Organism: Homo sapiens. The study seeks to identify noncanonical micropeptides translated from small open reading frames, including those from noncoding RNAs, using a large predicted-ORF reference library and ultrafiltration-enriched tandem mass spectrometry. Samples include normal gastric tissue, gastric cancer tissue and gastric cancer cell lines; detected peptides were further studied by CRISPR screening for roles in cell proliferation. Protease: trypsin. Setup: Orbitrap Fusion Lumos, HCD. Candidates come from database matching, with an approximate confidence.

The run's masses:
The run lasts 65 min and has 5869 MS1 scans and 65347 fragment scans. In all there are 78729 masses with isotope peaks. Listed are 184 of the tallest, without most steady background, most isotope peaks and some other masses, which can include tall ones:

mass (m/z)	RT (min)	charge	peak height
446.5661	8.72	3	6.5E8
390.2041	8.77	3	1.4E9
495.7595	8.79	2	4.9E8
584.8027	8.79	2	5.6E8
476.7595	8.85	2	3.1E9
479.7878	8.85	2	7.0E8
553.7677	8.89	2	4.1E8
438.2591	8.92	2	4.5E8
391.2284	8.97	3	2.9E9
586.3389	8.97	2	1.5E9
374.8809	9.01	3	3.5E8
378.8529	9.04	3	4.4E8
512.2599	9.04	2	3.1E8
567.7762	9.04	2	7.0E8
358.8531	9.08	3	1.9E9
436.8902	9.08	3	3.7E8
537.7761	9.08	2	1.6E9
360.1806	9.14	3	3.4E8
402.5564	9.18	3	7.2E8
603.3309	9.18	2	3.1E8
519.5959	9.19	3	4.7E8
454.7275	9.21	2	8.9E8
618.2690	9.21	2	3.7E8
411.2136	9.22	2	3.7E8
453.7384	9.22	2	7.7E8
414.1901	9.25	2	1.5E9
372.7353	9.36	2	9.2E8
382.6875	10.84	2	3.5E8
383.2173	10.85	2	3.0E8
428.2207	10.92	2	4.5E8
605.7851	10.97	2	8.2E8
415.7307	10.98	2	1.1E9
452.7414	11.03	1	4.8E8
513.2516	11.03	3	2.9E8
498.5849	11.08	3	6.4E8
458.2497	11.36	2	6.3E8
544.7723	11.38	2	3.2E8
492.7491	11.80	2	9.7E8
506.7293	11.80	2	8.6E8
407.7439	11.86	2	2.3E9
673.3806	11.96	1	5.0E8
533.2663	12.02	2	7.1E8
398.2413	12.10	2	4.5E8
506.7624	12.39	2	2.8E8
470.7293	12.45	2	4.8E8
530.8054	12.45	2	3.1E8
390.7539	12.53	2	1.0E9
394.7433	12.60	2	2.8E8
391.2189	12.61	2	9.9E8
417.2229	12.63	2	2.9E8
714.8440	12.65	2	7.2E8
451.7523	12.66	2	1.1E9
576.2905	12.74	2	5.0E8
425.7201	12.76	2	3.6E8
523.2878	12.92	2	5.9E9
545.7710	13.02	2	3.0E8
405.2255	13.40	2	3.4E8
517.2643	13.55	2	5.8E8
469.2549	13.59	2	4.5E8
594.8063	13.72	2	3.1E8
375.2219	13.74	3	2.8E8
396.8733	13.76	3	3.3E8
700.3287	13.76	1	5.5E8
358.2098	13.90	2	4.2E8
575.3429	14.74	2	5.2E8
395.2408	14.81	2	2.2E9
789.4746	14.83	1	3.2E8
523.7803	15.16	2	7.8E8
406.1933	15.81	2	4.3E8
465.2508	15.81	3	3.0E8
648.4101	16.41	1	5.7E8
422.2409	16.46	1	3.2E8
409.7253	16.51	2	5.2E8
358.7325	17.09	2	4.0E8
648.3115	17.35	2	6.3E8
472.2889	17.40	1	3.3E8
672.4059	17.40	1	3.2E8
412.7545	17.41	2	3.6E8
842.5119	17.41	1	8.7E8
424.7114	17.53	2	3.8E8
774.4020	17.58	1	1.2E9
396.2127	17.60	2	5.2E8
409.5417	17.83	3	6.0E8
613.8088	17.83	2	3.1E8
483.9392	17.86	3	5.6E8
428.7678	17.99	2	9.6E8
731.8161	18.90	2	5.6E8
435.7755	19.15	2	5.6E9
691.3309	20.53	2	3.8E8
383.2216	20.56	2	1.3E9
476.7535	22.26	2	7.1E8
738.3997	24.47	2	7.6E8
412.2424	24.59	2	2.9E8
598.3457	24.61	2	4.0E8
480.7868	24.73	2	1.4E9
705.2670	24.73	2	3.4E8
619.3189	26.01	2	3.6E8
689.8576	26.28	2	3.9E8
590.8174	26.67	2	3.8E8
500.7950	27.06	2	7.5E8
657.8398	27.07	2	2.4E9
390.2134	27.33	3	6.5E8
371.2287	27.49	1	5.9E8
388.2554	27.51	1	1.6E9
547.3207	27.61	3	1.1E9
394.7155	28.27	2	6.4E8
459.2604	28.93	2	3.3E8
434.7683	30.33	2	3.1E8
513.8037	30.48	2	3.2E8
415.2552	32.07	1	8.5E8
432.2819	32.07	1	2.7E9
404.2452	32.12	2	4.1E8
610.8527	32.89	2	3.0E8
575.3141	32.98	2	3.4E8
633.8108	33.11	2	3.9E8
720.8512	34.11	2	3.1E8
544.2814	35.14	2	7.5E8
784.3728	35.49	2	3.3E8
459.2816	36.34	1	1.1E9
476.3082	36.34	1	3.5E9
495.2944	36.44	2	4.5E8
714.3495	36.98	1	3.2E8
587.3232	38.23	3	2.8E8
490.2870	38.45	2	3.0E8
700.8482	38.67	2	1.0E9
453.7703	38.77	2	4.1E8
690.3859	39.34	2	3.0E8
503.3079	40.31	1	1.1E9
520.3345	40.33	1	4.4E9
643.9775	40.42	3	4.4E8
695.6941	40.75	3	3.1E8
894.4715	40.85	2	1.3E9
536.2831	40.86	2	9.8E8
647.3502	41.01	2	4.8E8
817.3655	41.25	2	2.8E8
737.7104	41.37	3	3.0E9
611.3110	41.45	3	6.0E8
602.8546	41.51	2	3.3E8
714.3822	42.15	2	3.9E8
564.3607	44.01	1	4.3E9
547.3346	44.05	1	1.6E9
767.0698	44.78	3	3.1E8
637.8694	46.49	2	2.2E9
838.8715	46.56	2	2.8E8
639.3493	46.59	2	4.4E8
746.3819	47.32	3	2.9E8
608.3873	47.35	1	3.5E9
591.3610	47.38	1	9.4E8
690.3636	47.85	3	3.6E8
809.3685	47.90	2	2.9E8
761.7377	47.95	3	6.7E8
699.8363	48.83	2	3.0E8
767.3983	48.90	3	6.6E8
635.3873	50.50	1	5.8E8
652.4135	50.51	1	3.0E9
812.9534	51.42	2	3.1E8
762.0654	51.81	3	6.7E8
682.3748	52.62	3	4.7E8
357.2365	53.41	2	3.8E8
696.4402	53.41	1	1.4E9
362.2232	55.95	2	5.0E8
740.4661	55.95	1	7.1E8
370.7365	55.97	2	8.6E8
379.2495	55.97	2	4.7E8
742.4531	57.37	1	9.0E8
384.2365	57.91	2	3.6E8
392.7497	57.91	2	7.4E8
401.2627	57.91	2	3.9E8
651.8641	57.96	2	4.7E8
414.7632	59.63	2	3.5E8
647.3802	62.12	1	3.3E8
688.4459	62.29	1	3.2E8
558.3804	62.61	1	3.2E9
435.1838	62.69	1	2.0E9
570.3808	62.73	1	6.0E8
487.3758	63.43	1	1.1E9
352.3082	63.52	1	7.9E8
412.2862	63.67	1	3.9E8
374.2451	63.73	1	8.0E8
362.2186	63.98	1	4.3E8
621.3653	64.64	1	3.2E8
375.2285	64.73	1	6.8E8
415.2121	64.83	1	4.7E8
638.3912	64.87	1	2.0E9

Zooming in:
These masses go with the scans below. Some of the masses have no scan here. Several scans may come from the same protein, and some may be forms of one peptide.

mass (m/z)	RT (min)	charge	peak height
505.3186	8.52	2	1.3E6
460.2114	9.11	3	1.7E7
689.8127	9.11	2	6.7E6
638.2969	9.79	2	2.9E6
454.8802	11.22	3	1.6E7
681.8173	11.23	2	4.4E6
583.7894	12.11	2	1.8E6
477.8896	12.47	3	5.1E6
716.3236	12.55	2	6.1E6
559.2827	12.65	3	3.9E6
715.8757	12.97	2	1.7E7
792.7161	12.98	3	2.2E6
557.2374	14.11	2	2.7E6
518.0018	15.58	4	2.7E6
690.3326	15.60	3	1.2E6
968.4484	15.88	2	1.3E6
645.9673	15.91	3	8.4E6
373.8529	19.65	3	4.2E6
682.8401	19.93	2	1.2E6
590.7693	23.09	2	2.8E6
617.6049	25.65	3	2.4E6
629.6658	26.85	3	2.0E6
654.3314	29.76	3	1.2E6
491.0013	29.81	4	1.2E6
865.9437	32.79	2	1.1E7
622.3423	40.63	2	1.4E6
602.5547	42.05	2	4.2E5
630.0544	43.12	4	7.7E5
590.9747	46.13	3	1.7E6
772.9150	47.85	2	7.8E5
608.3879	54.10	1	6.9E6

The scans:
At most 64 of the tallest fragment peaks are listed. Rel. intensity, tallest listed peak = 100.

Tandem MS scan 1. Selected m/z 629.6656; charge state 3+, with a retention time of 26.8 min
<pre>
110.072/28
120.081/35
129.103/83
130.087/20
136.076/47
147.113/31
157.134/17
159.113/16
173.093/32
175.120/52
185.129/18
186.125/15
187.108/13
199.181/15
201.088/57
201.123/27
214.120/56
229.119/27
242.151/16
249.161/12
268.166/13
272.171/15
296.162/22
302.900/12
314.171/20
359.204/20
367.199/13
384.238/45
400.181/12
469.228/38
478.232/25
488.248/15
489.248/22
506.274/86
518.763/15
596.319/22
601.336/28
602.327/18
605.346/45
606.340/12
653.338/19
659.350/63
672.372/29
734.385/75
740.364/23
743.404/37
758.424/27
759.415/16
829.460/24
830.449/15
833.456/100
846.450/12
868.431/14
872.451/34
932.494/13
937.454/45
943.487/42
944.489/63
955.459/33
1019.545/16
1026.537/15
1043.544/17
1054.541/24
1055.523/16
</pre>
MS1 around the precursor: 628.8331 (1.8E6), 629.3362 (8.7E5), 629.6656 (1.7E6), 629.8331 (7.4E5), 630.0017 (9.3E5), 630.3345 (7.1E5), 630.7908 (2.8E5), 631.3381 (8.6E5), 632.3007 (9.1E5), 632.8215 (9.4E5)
First choice: RINPDGSQSVVEVPYAR
Confidence: firm
Lower-ranked matches: n/a
Fragment annotation:
* 136.076 = imm(Y)
* 175.120 = y1
* 384.238 = b3
* 469.228 = b9-H2O++
* 478.232 = b9++
* 489.248 = y4-NH3
* 506.274 = y4
* 518.763 = b10-H2O++
* 596.319 = b5
* 605.346 = y5
* 653.338 = b6
* 734.385 = y6
* 740.364 = b7
* 833.456 = y7
* 868.431 = b8
* 937.454 = b9-H2O
* 955.459 = b9
* 1019.545 = y9
* 1026.537 = a10
* 1054.541 = b10

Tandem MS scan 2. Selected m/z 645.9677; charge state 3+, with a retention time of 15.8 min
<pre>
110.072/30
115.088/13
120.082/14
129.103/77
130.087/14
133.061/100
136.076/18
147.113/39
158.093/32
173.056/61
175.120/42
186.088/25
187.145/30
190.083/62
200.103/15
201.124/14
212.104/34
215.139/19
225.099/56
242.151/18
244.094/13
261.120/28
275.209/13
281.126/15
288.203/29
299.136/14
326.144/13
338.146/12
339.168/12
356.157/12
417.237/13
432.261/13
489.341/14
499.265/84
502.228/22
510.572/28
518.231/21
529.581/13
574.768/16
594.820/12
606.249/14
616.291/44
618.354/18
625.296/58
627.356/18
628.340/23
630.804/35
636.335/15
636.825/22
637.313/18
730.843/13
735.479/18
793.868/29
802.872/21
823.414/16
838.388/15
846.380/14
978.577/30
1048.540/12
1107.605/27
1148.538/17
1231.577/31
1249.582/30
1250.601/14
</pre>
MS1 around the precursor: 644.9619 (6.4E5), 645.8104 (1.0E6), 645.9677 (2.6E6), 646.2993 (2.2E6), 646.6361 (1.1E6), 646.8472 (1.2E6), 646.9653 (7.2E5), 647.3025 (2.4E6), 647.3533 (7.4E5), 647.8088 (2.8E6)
First choice: SHTSEGAHLDITPNSGAAGN
Confidence: firm
Lower-ranked matches: n/a
Fragment annotation:
* 110.072 = imm(H)
* 133.061 = y1
* 173.056 = y2-NH3
* 190.083 = y2
* 200.103 = int. GAA
* 225.099 = b2
* 244.094 = y3-NH3
* 261.120 = y3
* 281.126 = int. PNS-H2O
* 299.136 = int. PNS
* 326.144 = b3
* 356.157 = int. PNSG
* 518.231 = b10++
* 574.768 = b11++
* 616.291 = b12-H2O++
* 625.296 = b12++
* 730.843 = b14++
* 793.868 = b16-H2O++
* 802.872 = b16++
* 838.388 = b17++
* 1148.538 = b11
* 1231.577 = b12-H2O
* 1249.582 = b12

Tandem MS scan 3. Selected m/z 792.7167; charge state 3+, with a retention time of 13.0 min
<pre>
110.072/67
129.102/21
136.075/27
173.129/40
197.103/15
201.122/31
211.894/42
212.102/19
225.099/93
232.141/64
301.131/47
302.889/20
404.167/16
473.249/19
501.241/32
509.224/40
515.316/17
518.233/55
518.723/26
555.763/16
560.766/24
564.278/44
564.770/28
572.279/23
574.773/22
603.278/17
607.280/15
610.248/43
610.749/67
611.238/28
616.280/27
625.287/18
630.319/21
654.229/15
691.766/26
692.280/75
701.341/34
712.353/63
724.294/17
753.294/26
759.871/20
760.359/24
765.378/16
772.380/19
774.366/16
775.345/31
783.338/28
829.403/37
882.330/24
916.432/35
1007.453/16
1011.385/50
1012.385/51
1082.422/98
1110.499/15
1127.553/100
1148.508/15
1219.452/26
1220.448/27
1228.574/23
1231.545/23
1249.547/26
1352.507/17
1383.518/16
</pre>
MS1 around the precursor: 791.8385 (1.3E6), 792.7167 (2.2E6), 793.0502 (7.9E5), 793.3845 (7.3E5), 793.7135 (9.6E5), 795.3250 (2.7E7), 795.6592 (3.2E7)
Against scan 2, this peptide measures about 440.25 Da heavier. The peaks in common include scan 2's b2, b10++, b11++ and b12++. Shifted by that mass: scan 2's y2 to 630.319 (y7 here).
First choice: SHTSEGAHLDITPNSGAAGNSAGPK
Confidence: good
Lower-ranked matches: n/a
Fragment annotation:
* 110.072 = imm(H)
* 129.102 = y1-H2O
* 197.103 = a2
* 225.099 = b2
* 404.167 = b8++
* 509.224 = b10-H2O++
* 518.233 = b10++
* 555.763 = y13-NH3++
* 564.278 = y13++
* 574.773 = b11++
* 616.280 = b12-H2O++
* 625.287 = b12++
* 630.319 = y7
* 772.380 = y9
* 774.366 = b15++
* 829.403 = y10
* 916.432 = y11
* 1110.499 = y13-NH3
* 1127.553 = y13
* 1228.574 = y14

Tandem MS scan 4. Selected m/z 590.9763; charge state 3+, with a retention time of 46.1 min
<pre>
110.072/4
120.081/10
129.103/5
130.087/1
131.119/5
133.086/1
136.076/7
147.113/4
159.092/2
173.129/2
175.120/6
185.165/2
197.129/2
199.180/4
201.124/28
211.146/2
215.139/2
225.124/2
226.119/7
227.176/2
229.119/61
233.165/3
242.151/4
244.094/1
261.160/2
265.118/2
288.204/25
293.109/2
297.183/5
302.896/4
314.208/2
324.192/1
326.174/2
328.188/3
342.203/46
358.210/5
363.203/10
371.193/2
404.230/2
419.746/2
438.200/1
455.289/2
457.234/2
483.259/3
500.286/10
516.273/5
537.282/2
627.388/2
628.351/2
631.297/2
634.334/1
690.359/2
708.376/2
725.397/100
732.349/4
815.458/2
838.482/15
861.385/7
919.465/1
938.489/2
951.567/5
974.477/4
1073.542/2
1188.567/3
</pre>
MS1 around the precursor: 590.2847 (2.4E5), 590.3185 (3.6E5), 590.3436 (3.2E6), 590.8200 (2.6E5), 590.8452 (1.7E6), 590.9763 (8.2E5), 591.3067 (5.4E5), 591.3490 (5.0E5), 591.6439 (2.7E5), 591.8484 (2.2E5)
First choice: LQEVIDVLETDGHFR
Confidence: good
Lower-ranked matches: n/a
Fragment annotation:
* 110.072 = imm(H)
* 120.081 = imm(F)
* 175.120 = y1
* 225.124 = b2-NH3
* 242.151 = b2
* 371.193 = b3
* 516.273 = y4
* 537.282 = y9++
* 631.297 = y5
* 732.349 = y6
* 861.385 = y7
* 974.477 = y8
* 1073.542 = y9
* 1188.567 = y10

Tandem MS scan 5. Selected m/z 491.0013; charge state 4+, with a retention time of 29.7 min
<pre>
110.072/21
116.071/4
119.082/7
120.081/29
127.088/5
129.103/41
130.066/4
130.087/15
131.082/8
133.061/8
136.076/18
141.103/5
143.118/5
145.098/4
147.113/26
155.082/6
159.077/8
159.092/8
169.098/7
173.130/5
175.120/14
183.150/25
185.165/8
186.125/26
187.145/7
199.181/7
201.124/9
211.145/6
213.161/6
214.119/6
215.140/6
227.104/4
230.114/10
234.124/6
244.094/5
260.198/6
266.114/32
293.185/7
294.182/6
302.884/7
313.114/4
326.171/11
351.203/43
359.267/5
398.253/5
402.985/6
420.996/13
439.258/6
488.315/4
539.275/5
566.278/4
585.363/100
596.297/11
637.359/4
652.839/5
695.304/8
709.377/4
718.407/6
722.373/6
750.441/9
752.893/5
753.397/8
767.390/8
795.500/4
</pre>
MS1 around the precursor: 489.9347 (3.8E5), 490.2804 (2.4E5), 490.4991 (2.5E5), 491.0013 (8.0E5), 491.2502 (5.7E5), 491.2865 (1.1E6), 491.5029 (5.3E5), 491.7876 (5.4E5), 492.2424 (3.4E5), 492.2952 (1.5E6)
First choice: NVDQSLIHEAEHDNLVK
Confidence: good
Lower-ranked matches: n/a
Fragment annotation:
* 110.072 = imm(H)
* 129.103 = y1-H2O
* 130.087 = y1-NH3
* 147.113 = y1
* 186.125 = a2
* 214.119 = b2
* 359.267 = y3
* 596.297 = y10++
* 652.839 = y11++
* 709.377 = y12++
* 752.893 = y13++
* 753.397 = y13++ isotope

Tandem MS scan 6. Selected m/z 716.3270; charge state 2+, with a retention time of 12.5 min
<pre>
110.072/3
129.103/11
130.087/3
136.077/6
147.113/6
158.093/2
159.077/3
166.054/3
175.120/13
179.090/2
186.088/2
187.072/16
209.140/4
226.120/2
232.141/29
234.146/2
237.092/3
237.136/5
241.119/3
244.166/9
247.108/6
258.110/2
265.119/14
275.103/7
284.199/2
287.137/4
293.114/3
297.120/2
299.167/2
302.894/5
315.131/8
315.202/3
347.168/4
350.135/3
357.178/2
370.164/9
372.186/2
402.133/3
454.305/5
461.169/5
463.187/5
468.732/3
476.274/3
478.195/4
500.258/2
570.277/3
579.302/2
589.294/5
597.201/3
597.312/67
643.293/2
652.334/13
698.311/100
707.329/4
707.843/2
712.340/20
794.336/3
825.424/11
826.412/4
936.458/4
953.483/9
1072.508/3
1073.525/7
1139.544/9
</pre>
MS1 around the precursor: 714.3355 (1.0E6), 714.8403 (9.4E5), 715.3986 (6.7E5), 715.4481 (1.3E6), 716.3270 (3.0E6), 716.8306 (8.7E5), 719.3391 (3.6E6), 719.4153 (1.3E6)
First choice: EYGEQIDPSTHR
Confidence: good
Lower-ranked matches: n/a
Fragment annotation:
* 110.072 = imm(H)
* 136.077 = imm(Y)
* 158.093 = y1-NH3
* 175.120 = y1
* 265.119 = a2
* 275.103 = b2-H2O
* 293.114 = b2
* 297.120 = int. GEQ-H2O
* 315.131 = int. GEQ
* 350.135 = b3
* 357.178 = int. QID
* 461.169 = b4-H2O
* 468.732 = y8-NH3++
* 478.195 = int. YGEQ
* 500.258 = y4
* 570.277 = y10++
* 579.302 = y5-H2O
* 597.312 = y5
* 643.293 = y11-NH3++
* 707.329 = precursor-H2O++
* 712.340 = y6
* 825.424 = y7
* 936.458 = y8-NH3
* 953.483 = y8
* 1139.544 = y10

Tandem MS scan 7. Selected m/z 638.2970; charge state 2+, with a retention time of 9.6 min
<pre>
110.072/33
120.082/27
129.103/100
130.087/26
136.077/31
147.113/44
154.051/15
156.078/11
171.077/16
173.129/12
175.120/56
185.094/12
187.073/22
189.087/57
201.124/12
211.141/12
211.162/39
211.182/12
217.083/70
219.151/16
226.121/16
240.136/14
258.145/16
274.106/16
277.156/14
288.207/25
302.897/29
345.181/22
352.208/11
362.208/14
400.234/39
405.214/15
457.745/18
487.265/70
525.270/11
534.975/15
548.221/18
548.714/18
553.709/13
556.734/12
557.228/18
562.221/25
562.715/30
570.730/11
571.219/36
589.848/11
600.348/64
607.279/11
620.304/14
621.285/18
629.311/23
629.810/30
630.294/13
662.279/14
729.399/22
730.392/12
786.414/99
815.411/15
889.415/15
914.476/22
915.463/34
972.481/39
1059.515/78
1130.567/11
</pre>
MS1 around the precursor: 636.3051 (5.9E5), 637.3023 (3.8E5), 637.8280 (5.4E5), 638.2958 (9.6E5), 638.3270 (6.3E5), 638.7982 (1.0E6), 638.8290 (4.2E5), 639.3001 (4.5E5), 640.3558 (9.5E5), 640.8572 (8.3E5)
First choice: SESGEGEISPQR
Confidence: firm
Lower-ranked matches: n/a
Fragment annotation:
* 175.120 = y1
* 189.087 = a2
* 217.083 = b2
* 274.106 = int. ESG
* 400.234 = y3
* 487.265 = y4
* 600.348 = y5
* 729.399 = y6
* 786.414 = y7
* 915.463 = y8
* 972.481 = y9
* 1059.515 = y10

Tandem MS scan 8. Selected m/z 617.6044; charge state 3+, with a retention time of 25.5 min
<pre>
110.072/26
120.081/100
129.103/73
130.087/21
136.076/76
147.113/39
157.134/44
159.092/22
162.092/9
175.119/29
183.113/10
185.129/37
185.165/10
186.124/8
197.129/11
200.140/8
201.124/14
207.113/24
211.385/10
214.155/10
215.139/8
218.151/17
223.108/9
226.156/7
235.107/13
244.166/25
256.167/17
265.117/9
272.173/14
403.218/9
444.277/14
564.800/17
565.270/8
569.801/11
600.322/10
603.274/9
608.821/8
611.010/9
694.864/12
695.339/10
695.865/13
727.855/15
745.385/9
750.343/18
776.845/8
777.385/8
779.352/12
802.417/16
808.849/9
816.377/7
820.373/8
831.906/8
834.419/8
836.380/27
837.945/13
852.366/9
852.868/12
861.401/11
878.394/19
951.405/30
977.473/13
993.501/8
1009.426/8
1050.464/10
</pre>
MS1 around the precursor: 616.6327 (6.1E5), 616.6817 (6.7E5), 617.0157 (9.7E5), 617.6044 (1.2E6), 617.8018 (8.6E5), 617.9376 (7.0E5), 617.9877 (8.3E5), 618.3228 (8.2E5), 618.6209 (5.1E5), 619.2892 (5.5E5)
First choice: FSYNDSKEWEEAM[+15.9949]AK
Confidence: good
Lower-ranked matches: n/a
Fragment annotation:
* 120.081 = imm(F)
* 129.103 = y1-H2O
* 130.087 = y1-NH3
* 136.076 = imm(Y)
* 147.113 = y1
* 159.092 = imm(W)
* 200.140 = y2-H2O
* 201.124 = y2-NH3
* 207.113 = a2
* 218.151 = y2
* 235.107 = b2
* 565.270 = y5
* 808.849 = y13++
* 852.366 = y14++
* 852.868 = y14++ isotope
* 1009.426 = y8
Looks chimeric with: VGVVQFSDEPR, 2+, precursor 616.82. Ions: y1 175.119, b3 256.167, y2 272.173, y5 603.274, y6 750.343, y8 977.473

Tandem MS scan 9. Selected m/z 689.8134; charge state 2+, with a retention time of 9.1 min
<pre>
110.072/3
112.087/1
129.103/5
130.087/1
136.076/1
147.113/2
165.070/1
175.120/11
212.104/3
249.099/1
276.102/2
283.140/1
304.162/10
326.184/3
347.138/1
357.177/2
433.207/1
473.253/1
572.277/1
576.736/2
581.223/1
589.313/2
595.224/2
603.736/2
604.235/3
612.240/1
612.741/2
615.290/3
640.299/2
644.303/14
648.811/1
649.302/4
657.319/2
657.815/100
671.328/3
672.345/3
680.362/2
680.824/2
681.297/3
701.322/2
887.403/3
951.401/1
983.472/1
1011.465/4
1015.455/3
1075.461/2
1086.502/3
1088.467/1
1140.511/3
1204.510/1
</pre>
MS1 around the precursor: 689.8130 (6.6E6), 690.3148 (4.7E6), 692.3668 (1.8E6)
First choice: M[+15.9949]QAQWEREER
Confidence: firm
Lower-ranked matches: n/a
Fragment annotation:
* 112.087 = imm(R-NH3)
* 175.120 = y1
* 212.104 = b2-CH4SO
* 276.102 = b2
* 283.140 = b3-CH4SO
* 304.162 = y2
* 347.138 = b3
* 433.207 = y3
* 572.277 = y4-NH3
* 589.313 = y4
* 657.815 = precursor-CH4SO++
* 681.297 = precursor-NH3++
* 701.322 = y5-NH3
* 887.403 = y6-NH3
* 1011.465 = b8-CH4SO
* 1015.455 = y7-NH3
* 1075.461 = b8
* 1086.502 = y8-NH3
* 1140.511 = b9-CH4SO
* 1204.510 = b9

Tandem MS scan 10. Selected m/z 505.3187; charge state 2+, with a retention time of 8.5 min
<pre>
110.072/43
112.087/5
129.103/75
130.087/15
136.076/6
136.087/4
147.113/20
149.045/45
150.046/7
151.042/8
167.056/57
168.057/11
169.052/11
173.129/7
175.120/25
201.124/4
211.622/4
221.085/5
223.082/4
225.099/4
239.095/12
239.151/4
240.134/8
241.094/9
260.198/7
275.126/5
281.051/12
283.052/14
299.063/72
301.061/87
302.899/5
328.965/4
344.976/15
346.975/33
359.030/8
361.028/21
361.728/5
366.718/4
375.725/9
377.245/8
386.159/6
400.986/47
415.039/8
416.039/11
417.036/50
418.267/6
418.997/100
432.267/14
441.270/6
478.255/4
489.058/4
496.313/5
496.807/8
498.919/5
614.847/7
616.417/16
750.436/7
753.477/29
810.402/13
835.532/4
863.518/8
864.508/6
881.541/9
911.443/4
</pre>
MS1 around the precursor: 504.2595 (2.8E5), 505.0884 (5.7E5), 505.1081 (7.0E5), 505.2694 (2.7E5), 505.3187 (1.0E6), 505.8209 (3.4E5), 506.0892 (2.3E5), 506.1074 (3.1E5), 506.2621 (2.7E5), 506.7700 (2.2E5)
First choice: KQHSLLKR
Confidence: firm
Lower-ranked matches: n/a
Fragment annotation:
* 110.072 = imm(H)
* 112.087 = imm(R-NH3)
* 175.120 = y1
* 239.151 = b2-H2O
* 240.134 = b2-NH3
* 377.245 = y6++
* 418.267 = b7++
* 432.267 = y7-H2O++
* 441.270 = y7++
* 496.313 = precursor-H2O++
* 496.807 = precursor-NH3++
* 616.417 = y5
* 753.477 = y6
* 835.532 = b7
* 863.518 = y7-H2O
* 864.508 = y7-NH3
* 881.541 = y7

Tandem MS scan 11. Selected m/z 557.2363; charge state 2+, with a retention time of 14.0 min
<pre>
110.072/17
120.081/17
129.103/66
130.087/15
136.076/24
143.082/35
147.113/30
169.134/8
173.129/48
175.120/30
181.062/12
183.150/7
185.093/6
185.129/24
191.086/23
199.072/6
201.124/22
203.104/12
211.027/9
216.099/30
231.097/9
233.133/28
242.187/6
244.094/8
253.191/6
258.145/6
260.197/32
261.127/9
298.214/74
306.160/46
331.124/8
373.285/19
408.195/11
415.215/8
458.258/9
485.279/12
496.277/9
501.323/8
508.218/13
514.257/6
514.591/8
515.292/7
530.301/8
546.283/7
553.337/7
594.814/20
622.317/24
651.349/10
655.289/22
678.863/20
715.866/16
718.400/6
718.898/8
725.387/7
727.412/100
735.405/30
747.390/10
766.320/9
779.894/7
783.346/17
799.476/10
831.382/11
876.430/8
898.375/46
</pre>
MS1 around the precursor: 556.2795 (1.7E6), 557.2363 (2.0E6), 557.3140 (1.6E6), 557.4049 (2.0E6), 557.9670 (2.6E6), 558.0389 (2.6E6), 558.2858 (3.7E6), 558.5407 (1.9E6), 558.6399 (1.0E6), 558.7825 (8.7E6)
First choice: SQDQFSDMR
Confidence: firm
Lower-ranked matches: n/a
Fragment annotation:
* 120.081 = imm(F)
* 175.120 = y1
* 199.072 = b2-NH3
* 216.099 = b2
* 306.160 = y2
* 331.124 = b3
* 508.218 = y4
* 655.289 = y5
* 766.320 = y6-NH3
* 783.346 = y6
* 898.375 = y7

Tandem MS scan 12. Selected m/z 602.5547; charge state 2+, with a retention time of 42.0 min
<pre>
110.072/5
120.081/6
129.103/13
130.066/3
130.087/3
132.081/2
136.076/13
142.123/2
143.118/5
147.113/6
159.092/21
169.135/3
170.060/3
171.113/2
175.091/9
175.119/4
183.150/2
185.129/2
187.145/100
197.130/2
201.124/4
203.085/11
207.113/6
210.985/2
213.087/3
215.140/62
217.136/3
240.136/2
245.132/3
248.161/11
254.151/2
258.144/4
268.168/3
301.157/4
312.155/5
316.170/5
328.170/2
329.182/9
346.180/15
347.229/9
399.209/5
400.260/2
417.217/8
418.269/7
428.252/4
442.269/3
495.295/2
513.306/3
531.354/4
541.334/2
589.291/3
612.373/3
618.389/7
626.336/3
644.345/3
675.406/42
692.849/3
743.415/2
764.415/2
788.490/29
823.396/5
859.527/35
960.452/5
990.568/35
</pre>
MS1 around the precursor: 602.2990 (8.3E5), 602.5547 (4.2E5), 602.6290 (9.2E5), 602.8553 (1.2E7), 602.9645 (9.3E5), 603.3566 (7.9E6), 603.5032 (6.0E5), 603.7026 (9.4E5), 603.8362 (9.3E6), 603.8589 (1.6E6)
First choice: no peptide assigned
Several fragments fit a peptide of similar m/z: TLMALGSLAVTK, 2+, precursor 602.85. Ions: y1 147.113, b2 215.140, y2 248.161, b3 346.180, y3 347.229, b4 417.217, y4 418.269, y5 531.354, y7 675.406, y8 788.490, y9 859.527, y10 990.568

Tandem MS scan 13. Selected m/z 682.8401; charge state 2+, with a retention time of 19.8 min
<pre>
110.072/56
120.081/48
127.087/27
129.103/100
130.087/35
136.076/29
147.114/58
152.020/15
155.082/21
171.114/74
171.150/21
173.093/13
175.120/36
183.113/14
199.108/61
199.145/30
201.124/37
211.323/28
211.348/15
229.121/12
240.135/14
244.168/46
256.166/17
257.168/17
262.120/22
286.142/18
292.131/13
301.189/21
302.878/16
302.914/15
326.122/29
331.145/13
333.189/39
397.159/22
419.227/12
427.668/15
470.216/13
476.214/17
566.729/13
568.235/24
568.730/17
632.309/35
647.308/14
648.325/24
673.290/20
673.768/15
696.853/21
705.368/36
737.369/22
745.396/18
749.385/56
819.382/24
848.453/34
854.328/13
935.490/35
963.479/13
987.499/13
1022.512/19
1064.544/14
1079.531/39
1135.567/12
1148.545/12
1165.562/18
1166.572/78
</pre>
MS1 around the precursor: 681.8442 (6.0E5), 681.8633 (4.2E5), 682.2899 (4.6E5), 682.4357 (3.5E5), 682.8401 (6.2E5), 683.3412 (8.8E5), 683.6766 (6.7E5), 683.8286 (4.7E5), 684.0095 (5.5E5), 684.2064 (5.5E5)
First choice: [+26.0157]-TASGSSVTSLDGTR
Confidence: fair
Lower-ranked matches: n/a
Fragment annotation:
* 171.114 = a2
* 175.120 = y1
* 199.108 = b2
* 286.142 = b3
* 333.189 = y3
* 648.325 = y6
* 749.385 = y7
* 848.453 = y8
* 935.490 = y9
* 1022.512 = y10
* 1079.531 = y11
* 1148.545 = y12-H2O
* 1166.572 = y12

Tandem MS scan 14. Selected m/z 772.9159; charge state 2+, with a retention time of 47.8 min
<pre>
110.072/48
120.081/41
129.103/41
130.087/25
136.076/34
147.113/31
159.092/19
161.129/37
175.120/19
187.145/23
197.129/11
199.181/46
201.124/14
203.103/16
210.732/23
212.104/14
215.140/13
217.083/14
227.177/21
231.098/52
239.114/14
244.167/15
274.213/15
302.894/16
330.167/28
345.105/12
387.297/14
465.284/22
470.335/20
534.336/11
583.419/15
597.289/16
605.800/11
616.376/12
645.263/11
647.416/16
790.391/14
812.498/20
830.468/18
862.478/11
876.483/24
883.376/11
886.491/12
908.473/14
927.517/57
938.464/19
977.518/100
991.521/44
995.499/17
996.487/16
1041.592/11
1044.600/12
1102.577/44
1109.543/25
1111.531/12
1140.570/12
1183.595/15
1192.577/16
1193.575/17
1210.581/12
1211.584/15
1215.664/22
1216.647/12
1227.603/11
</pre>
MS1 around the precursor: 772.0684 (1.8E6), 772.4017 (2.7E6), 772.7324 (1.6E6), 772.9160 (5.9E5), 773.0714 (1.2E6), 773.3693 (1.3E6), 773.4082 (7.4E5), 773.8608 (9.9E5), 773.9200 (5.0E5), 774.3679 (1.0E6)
First choice: TEVLSEDLLQIER
Confidence: good
Lower-ranked matches: n/a
Fragment annotation:
* 175.120 = y1
* 203.103 = a2
* 231.098 = b2
* 330.167 = b3
* 1102.577 = y9
* 1215.664 = y10

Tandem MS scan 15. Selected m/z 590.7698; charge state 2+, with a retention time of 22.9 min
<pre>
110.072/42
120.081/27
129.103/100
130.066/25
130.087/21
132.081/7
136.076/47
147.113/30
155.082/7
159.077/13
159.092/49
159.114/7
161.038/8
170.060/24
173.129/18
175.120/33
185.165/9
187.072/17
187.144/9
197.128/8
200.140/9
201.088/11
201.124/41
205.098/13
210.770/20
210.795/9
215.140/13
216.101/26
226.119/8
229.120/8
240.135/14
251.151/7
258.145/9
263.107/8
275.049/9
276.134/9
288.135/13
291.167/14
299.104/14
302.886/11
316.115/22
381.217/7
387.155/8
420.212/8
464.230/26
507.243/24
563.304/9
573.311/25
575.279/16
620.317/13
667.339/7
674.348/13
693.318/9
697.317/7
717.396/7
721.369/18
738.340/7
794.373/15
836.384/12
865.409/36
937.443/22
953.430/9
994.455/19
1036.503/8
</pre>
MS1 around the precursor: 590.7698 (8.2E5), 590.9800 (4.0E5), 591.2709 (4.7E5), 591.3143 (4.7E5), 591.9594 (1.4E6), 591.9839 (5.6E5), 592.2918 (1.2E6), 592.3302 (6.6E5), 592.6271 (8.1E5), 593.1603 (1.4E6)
First choice: WEATWSEGSK
Confidence: firm
Lower-ranked matches: n/a
Fragment annotation:
* 129.103 = y1-H2O
* 130.087 = y1-NH3
* 147.113 = y1
* 159.092 = imm(W)
* 288.135 = a2
* 291.167 = y3
* 420.212 = y4
* 507.243 = y5
* 693.318 = y6
* 794.373 = y7
* 865.409 = y8
* 994.455 = y9

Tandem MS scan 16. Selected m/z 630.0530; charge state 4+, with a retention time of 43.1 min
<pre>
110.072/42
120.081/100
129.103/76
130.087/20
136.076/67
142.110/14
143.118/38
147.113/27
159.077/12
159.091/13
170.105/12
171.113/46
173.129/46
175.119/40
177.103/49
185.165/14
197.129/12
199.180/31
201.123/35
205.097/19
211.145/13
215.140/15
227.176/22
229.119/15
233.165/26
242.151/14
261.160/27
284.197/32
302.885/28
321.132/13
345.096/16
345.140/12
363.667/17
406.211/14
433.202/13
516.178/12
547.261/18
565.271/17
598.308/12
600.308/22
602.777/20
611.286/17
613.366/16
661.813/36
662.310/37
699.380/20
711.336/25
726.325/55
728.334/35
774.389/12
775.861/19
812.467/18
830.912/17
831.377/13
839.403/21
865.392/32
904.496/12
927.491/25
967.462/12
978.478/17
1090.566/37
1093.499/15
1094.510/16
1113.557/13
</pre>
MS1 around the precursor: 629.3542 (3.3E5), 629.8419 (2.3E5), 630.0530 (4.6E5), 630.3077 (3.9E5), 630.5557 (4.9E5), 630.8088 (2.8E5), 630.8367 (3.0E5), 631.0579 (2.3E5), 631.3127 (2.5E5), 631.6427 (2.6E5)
First choice: ITHMQDLQEVTQDLHYENFR
Confidence: firm
Lower-ranked matches: n/a
Fragment annotation:
* 110.072 = imm(H)
* 120.081 = imm(F)
* 136.076 = imm(Y)
* 173.129 = int. VT-CO
* 175.119 = y1
* 197.129 = b2-H2O
* 201.123 = int. VT
* 215.140 = b2
* 229.119 = int. DL
* 242.151 = int. LQ
* 345.140 = int. TQD
* 363.667 = b6++
* 433.202 = y6++
* 547.261 = y8++
* 565.271 = y4
* 602.777 = y9-NH3++
* 611.286 = b5
* 661.813 = y10++
* 662.310 = y10++ isotope
* 711.336 = y11++
* 726.325 = b6
* 728.334 = y5
* 775.861 = y12++
* 831.377 = y13-NH3++
* 839.403 = b7
* 865.392 = y6
* 967.462 = b8
* 978.478 = y7
* 1093.499 = y8
* 1094.510 = y8 isotope

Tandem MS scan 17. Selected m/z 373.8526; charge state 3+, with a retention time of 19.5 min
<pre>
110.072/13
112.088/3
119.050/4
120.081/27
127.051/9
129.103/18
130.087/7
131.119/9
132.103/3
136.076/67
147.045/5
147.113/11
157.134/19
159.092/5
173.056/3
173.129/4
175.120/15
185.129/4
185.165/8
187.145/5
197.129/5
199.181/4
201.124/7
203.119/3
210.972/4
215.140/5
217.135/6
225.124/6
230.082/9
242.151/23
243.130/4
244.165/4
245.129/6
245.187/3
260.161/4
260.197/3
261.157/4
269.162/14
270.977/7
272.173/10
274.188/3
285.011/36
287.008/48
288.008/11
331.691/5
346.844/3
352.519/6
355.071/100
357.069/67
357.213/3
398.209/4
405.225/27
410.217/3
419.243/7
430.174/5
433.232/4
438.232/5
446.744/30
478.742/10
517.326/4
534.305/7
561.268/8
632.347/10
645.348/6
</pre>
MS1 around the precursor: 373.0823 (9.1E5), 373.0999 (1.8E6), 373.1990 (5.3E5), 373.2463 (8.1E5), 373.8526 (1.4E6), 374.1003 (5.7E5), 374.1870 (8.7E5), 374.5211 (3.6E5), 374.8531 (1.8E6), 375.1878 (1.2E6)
First choice: YM[+15.9949]FSRPFR
Confidence: firm
Lower-ranked matches: n/a
Fragment annotation:
* 112.088 = imm(R-NH3)
* 120.081 = imm(F)
* 136.076 = imm(Y)
* 175.120 = y1
* 331.691 = y5++
* 352.519 = precursor-CH4SO+++
* 405.225 = y6++
* 419.243 = y3
* 430.174 = a3
* 446.744 = y7-CH4SO++
* 478.742 = y7++
* 645.348 = y5-NH3

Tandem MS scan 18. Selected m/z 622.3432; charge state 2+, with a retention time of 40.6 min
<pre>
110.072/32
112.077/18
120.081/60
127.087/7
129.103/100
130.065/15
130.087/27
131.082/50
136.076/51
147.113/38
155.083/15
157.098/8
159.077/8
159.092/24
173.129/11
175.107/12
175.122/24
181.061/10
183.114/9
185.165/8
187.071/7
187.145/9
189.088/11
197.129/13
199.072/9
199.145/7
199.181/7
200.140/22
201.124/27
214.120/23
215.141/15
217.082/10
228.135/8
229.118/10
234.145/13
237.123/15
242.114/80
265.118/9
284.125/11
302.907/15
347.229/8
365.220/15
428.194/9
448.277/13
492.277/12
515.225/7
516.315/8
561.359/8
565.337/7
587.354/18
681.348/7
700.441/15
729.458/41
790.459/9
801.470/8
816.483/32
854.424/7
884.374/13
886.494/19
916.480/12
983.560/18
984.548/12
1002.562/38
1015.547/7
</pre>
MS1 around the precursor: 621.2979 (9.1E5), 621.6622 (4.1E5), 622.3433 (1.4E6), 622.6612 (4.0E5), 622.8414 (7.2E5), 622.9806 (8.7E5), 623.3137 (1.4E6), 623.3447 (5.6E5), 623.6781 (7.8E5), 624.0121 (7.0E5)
First choice: [+26.0157]-SQWSPALTISK
Confidence: fair
Lower-ranked matches: n/a
Fragment annotation:
* 129.103 = y1-H2O
* 130.087 = y1-NH3
* 147.113 = y1
* 159.092 = imm(W)
* 214.120 = a2
* 234.145 = y2
* 242.114 = b2
* 347.229 = y3
* 428.194 = b3
* 448.277 = y4
* 515.225 = b4
* 561.359 = y5
* 729.458 = y7
* 816.483 = y8
* 984.548 = y9-H2O
* 1002.562 = y9

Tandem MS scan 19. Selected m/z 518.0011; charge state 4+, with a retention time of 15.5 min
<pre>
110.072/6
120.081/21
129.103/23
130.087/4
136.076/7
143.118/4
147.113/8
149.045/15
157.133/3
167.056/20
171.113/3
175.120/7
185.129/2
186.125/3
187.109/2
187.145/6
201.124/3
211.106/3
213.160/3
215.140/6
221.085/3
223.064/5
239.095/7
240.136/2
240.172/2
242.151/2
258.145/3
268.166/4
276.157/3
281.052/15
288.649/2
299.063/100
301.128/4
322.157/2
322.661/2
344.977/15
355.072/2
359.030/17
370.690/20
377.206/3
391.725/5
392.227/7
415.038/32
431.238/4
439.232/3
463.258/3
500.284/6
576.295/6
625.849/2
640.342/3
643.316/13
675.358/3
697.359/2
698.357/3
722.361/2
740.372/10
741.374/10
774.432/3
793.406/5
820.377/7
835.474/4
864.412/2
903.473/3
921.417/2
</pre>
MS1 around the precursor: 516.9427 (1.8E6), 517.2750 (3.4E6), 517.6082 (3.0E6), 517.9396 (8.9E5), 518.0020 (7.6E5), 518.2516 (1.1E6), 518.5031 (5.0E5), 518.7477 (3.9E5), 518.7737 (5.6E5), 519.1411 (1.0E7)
First choice: FGKEEM[+15.9949]QSNVEVVHTYR
Confidence: good
Lower-ranked matches: n/a
Fragment annotation:
* 110.072 = imm(H)
* 120.081 = imm(F)
* 136.076 = imm(Y)
* 175.120 = y1
* 288.649 = y4++
* 439.232 = y3
* 576.295 = y4
* 675.358 = y5
* 774.432 = y6
* 903.473 = y7

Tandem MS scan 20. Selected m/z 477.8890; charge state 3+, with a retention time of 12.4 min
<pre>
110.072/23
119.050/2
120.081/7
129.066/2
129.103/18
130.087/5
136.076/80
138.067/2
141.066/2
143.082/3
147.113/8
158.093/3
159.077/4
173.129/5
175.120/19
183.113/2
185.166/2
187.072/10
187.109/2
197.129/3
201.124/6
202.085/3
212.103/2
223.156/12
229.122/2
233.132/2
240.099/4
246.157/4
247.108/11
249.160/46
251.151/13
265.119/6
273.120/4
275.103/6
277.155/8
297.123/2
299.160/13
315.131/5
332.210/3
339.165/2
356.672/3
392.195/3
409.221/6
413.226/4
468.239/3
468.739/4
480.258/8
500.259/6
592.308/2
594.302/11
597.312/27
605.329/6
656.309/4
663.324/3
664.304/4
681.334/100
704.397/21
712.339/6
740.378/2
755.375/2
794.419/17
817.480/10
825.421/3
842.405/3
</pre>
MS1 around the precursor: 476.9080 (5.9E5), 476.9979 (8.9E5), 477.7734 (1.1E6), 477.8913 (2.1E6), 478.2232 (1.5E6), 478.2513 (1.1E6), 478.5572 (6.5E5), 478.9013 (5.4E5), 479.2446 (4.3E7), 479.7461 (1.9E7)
The same neutral mass as scan 6, in a different charge state and at about the same time. The peaks in common include scan 6's y1, y4, y5, y6 and y7.
First choice: EYGEQIDPSTHR
Confidence: firm
Lower-ranked matches: n/a
Fragment annotation:
* 110.072 = imm(H)
* 136.076 = imm(Y)
* 158.093 = y1-NH3
* 175.120 = y1
* 265.119 = a2
* 275.103 = b2-H2O
* 297.123 = int. GEQ-H2O
* 299.160 = y5++
* 315.131 = int. GEQ
* 356.672 = y6++
* 413.226 = y3
* 468.239 = y8-H2O++
* 500.259 = y4
* 597.312 = y5
* 712.339 = y6
* 825.421 = y7

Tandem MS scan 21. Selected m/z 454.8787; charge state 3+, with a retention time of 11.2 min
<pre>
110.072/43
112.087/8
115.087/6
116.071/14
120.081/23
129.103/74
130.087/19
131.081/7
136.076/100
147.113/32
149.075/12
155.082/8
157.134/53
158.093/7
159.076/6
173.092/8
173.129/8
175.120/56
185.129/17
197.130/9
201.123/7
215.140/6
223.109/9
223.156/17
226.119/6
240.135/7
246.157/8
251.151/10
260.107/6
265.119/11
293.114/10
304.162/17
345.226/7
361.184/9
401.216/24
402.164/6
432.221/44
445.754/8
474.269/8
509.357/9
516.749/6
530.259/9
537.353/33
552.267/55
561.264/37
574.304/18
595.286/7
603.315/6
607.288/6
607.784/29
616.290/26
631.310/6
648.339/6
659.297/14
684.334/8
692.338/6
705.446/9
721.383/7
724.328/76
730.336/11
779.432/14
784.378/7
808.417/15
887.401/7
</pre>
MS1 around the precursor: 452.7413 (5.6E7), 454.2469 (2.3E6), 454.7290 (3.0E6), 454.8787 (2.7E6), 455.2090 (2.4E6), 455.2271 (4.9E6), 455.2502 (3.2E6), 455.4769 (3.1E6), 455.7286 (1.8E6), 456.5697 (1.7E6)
Relative to scan 9, this peptide measures about 16.00 Da lighter. Recurring here: scan 9's y1 and y2. Moved by the same mass: that scan's b2 to 260.107.
First choice: MQAQWEREER
Confidence: firm
Lower-ranked matches: n/a
Fragment annotation:
* 112.087 = imm(R-NH3)
* 158.093 = y1-NH3
* 175.120 = y1
* 260.107 = b2
* 304.162 = y2
* 516.749 = y7++
* 552.267 = y8++
* 607.288 = y9-H2O++
* 607.784 = y9-NH3++
* 616.290 = y9++
* 887.401 = y6-NH3

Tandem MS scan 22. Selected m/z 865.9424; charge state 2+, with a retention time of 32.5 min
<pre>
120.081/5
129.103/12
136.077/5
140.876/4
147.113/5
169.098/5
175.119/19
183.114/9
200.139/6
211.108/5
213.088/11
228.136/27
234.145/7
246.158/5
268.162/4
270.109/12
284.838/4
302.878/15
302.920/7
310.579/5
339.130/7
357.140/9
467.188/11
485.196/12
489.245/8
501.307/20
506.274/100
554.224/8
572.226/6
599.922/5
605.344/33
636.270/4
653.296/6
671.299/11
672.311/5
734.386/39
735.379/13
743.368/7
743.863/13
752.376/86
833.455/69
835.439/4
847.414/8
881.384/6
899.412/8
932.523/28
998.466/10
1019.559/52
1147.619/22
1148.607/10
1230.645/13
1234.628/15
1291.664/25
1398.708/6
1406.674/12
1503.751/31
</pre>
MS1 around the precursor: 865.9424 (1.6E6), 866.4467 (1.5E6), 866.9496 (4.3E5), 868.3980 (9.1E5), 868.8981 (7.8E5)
Compared with scan 1, this peptide measures about 156.10 Da lighter. Recurring here: that scan's y1, y4, y5, y6, y7 and y9. Shifted by that mass: that scan's b3 to 228.136 (b2 here).
First choice: INPDGSQSVVEVPYAR
Confidence: firm
Lower-ranked matches: n/a
Fragment annotation:
* 136.077 = imm(Y)
* 175.119 = y1
* 200.139 = a2
* 211.108 = b2-NH3
* 213.088 = int. PD
* 228.136 = b2
* 246.158 = y2
* 270.109 = int. PDG
* 357.140 = int. PDGS
* 489.245 = y4-NH3
* 506.274 = y4
* 605.344 = y5
* 734.386 = y6
* 743.368 = y14-H2O++
* 743.863 = y14-NH3++
* 752.376 = y14++
* 833.455 = y7
* 932.523 = y8
* 1019.559 = y9
* 1147.619 = y10
* 1291.664 = y12
* 1503.751 = y14

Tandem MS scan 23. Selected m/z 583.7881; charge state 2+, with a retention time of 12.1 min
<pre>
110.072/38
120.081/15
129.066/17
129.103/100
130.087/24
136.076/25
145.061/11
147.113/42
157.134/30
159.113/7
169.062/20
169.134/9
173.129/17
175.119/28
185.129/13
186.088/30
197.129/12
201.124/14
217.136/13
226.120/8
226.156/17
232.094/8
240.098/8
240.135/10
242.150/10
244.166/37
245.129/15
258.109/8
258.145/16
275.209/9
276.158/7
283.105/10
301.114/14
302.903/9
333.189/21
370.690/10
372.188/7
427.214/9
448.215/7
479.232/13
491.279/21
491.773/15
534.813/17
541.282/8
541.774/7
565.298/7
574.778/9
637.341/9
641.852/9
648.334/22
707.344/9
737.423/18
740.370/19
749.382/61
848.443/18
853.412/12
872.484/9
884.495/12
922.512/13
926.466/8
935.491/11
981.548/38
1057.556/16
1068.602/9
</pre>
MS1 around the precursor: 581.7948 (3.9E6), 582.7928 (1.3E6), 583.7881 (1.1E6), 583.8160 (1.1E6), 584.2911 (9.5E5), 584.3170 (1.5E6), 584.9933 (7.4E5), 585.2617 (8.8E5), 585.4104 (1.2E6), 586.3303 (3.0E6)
First choice: SGSSVTSLDGTR
Confidence: firm
Lower-ranked matches: n/a
Fragment annotation:
* 145.061 = b2
* 175.119 = y1
* 232.094 = b3
* 301.114 = b4-H2O
* 333.189 = y3
* 448.215 = y4
* 574.778 = precursor-H2O++
* 648.334 = y6
* 749.382 = y7
* 848.443 = y8
* 935.491 = y9

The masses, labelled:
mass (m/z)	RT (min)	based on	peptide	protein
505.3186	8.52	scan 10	KQHSLLKR	RPS15
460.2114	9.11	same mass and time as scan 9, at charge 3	M[+15.9949]QAQWEREER	SAFB
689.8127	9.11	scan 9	M[+15.9949]QAQWEREER	SAFB
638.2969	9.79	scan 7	SESGEGEISPQR	LMO7
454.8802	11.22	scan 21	MQAQWEREER	SAFB
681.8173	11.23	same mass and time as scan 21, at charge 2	MQAQWEREER	SAFB
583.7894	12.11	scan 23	SGSSVTSLDGTR	NDRG1
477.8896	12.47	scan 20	EYGEQIDPSTHR	CNPY2
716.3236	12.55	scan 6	EYGEQIDPSTHR	CNPY2
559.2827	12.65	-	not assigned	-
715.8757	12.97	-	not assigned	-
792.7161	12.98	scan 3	SHTSEGAHLDITPNSGAAGNSAGPK	NDRG1
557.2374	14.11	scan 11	SQDQFSDMR	LMO7
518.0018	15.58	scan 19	FGKEEM[+15.9949]QSNVEVVHTYR	NDRG1
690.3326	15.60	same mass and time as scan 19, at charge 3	FGKEEM[+15.9949]QSNVEVVHTYR	NDRG1
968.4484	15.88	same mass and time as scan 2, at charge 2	SHTSEGAHLDITPNSGAAGN	NDRG1
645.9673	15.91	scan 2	SHTSEGAHLDITPNSGAAGN	NDRG1
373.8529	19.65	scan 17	YM[+15.9949]FSRPFR	RPL21
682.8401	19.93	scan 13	[+26.0157]-TASGSSVTSLDGTR (uncertain)	NDRG1, if the peptide is right
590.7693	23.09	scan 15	WEATWSEGSK	LMO7
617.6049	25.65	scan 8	FSYNDSKEWEEAM[+15.9949]AK	LMO7
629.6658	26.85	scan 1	RINPDGSQSVVEVPYAR	CNPY2
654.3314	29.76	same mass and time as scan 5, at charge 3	NVDQSLIHEAEHDNLVK	DDX60
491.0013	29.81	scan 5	NVDQSLIHEAEHDNLVK	DDX60
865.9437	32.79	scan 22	INPDGSQSVVEVPYAR	CNPY2
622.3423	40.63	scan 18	[+26.0157]-SQWSPALTISK (uncertain)	UBE2D2 (or a close relative), if the peptide is right
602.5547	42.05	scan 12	not assigned	-
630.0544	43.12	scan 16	ITHMQDLQEVTQDLHYENFR	SEPTIN2
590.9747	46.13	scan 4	LQEVIDVLETDGHFR	NUCB1
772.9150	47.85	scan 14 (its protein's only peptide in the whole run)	TEVLSEDLLQIER	ARHGAP17 (rests on one peptide)
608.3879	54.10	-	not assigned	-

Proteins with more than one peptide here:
- Scans 1, 6, 20 and 22: 3 peptides of Protein canopy homolog 2 (CNPY2, Q9Y2B0). These scans cover residues 57-73 and 91-102 of its 182 residues.
- Scans 2, 3, 19 and 23: 4 peptides of Protein NDRG1 (NDRG1, Q92597). These scans cover residues 196-212, 330-341 and 364-388 of its 394 residues. Scan 13 may belong here too.
- Scans 7, 8, 11 and 15: 4 peptides of LIM domain only protein 7 (LMO7, Q8WWI1). These scans cover residues 1018-1029, 1034-1042, 1096-1110 and 1299-1308 of its 1683 residues.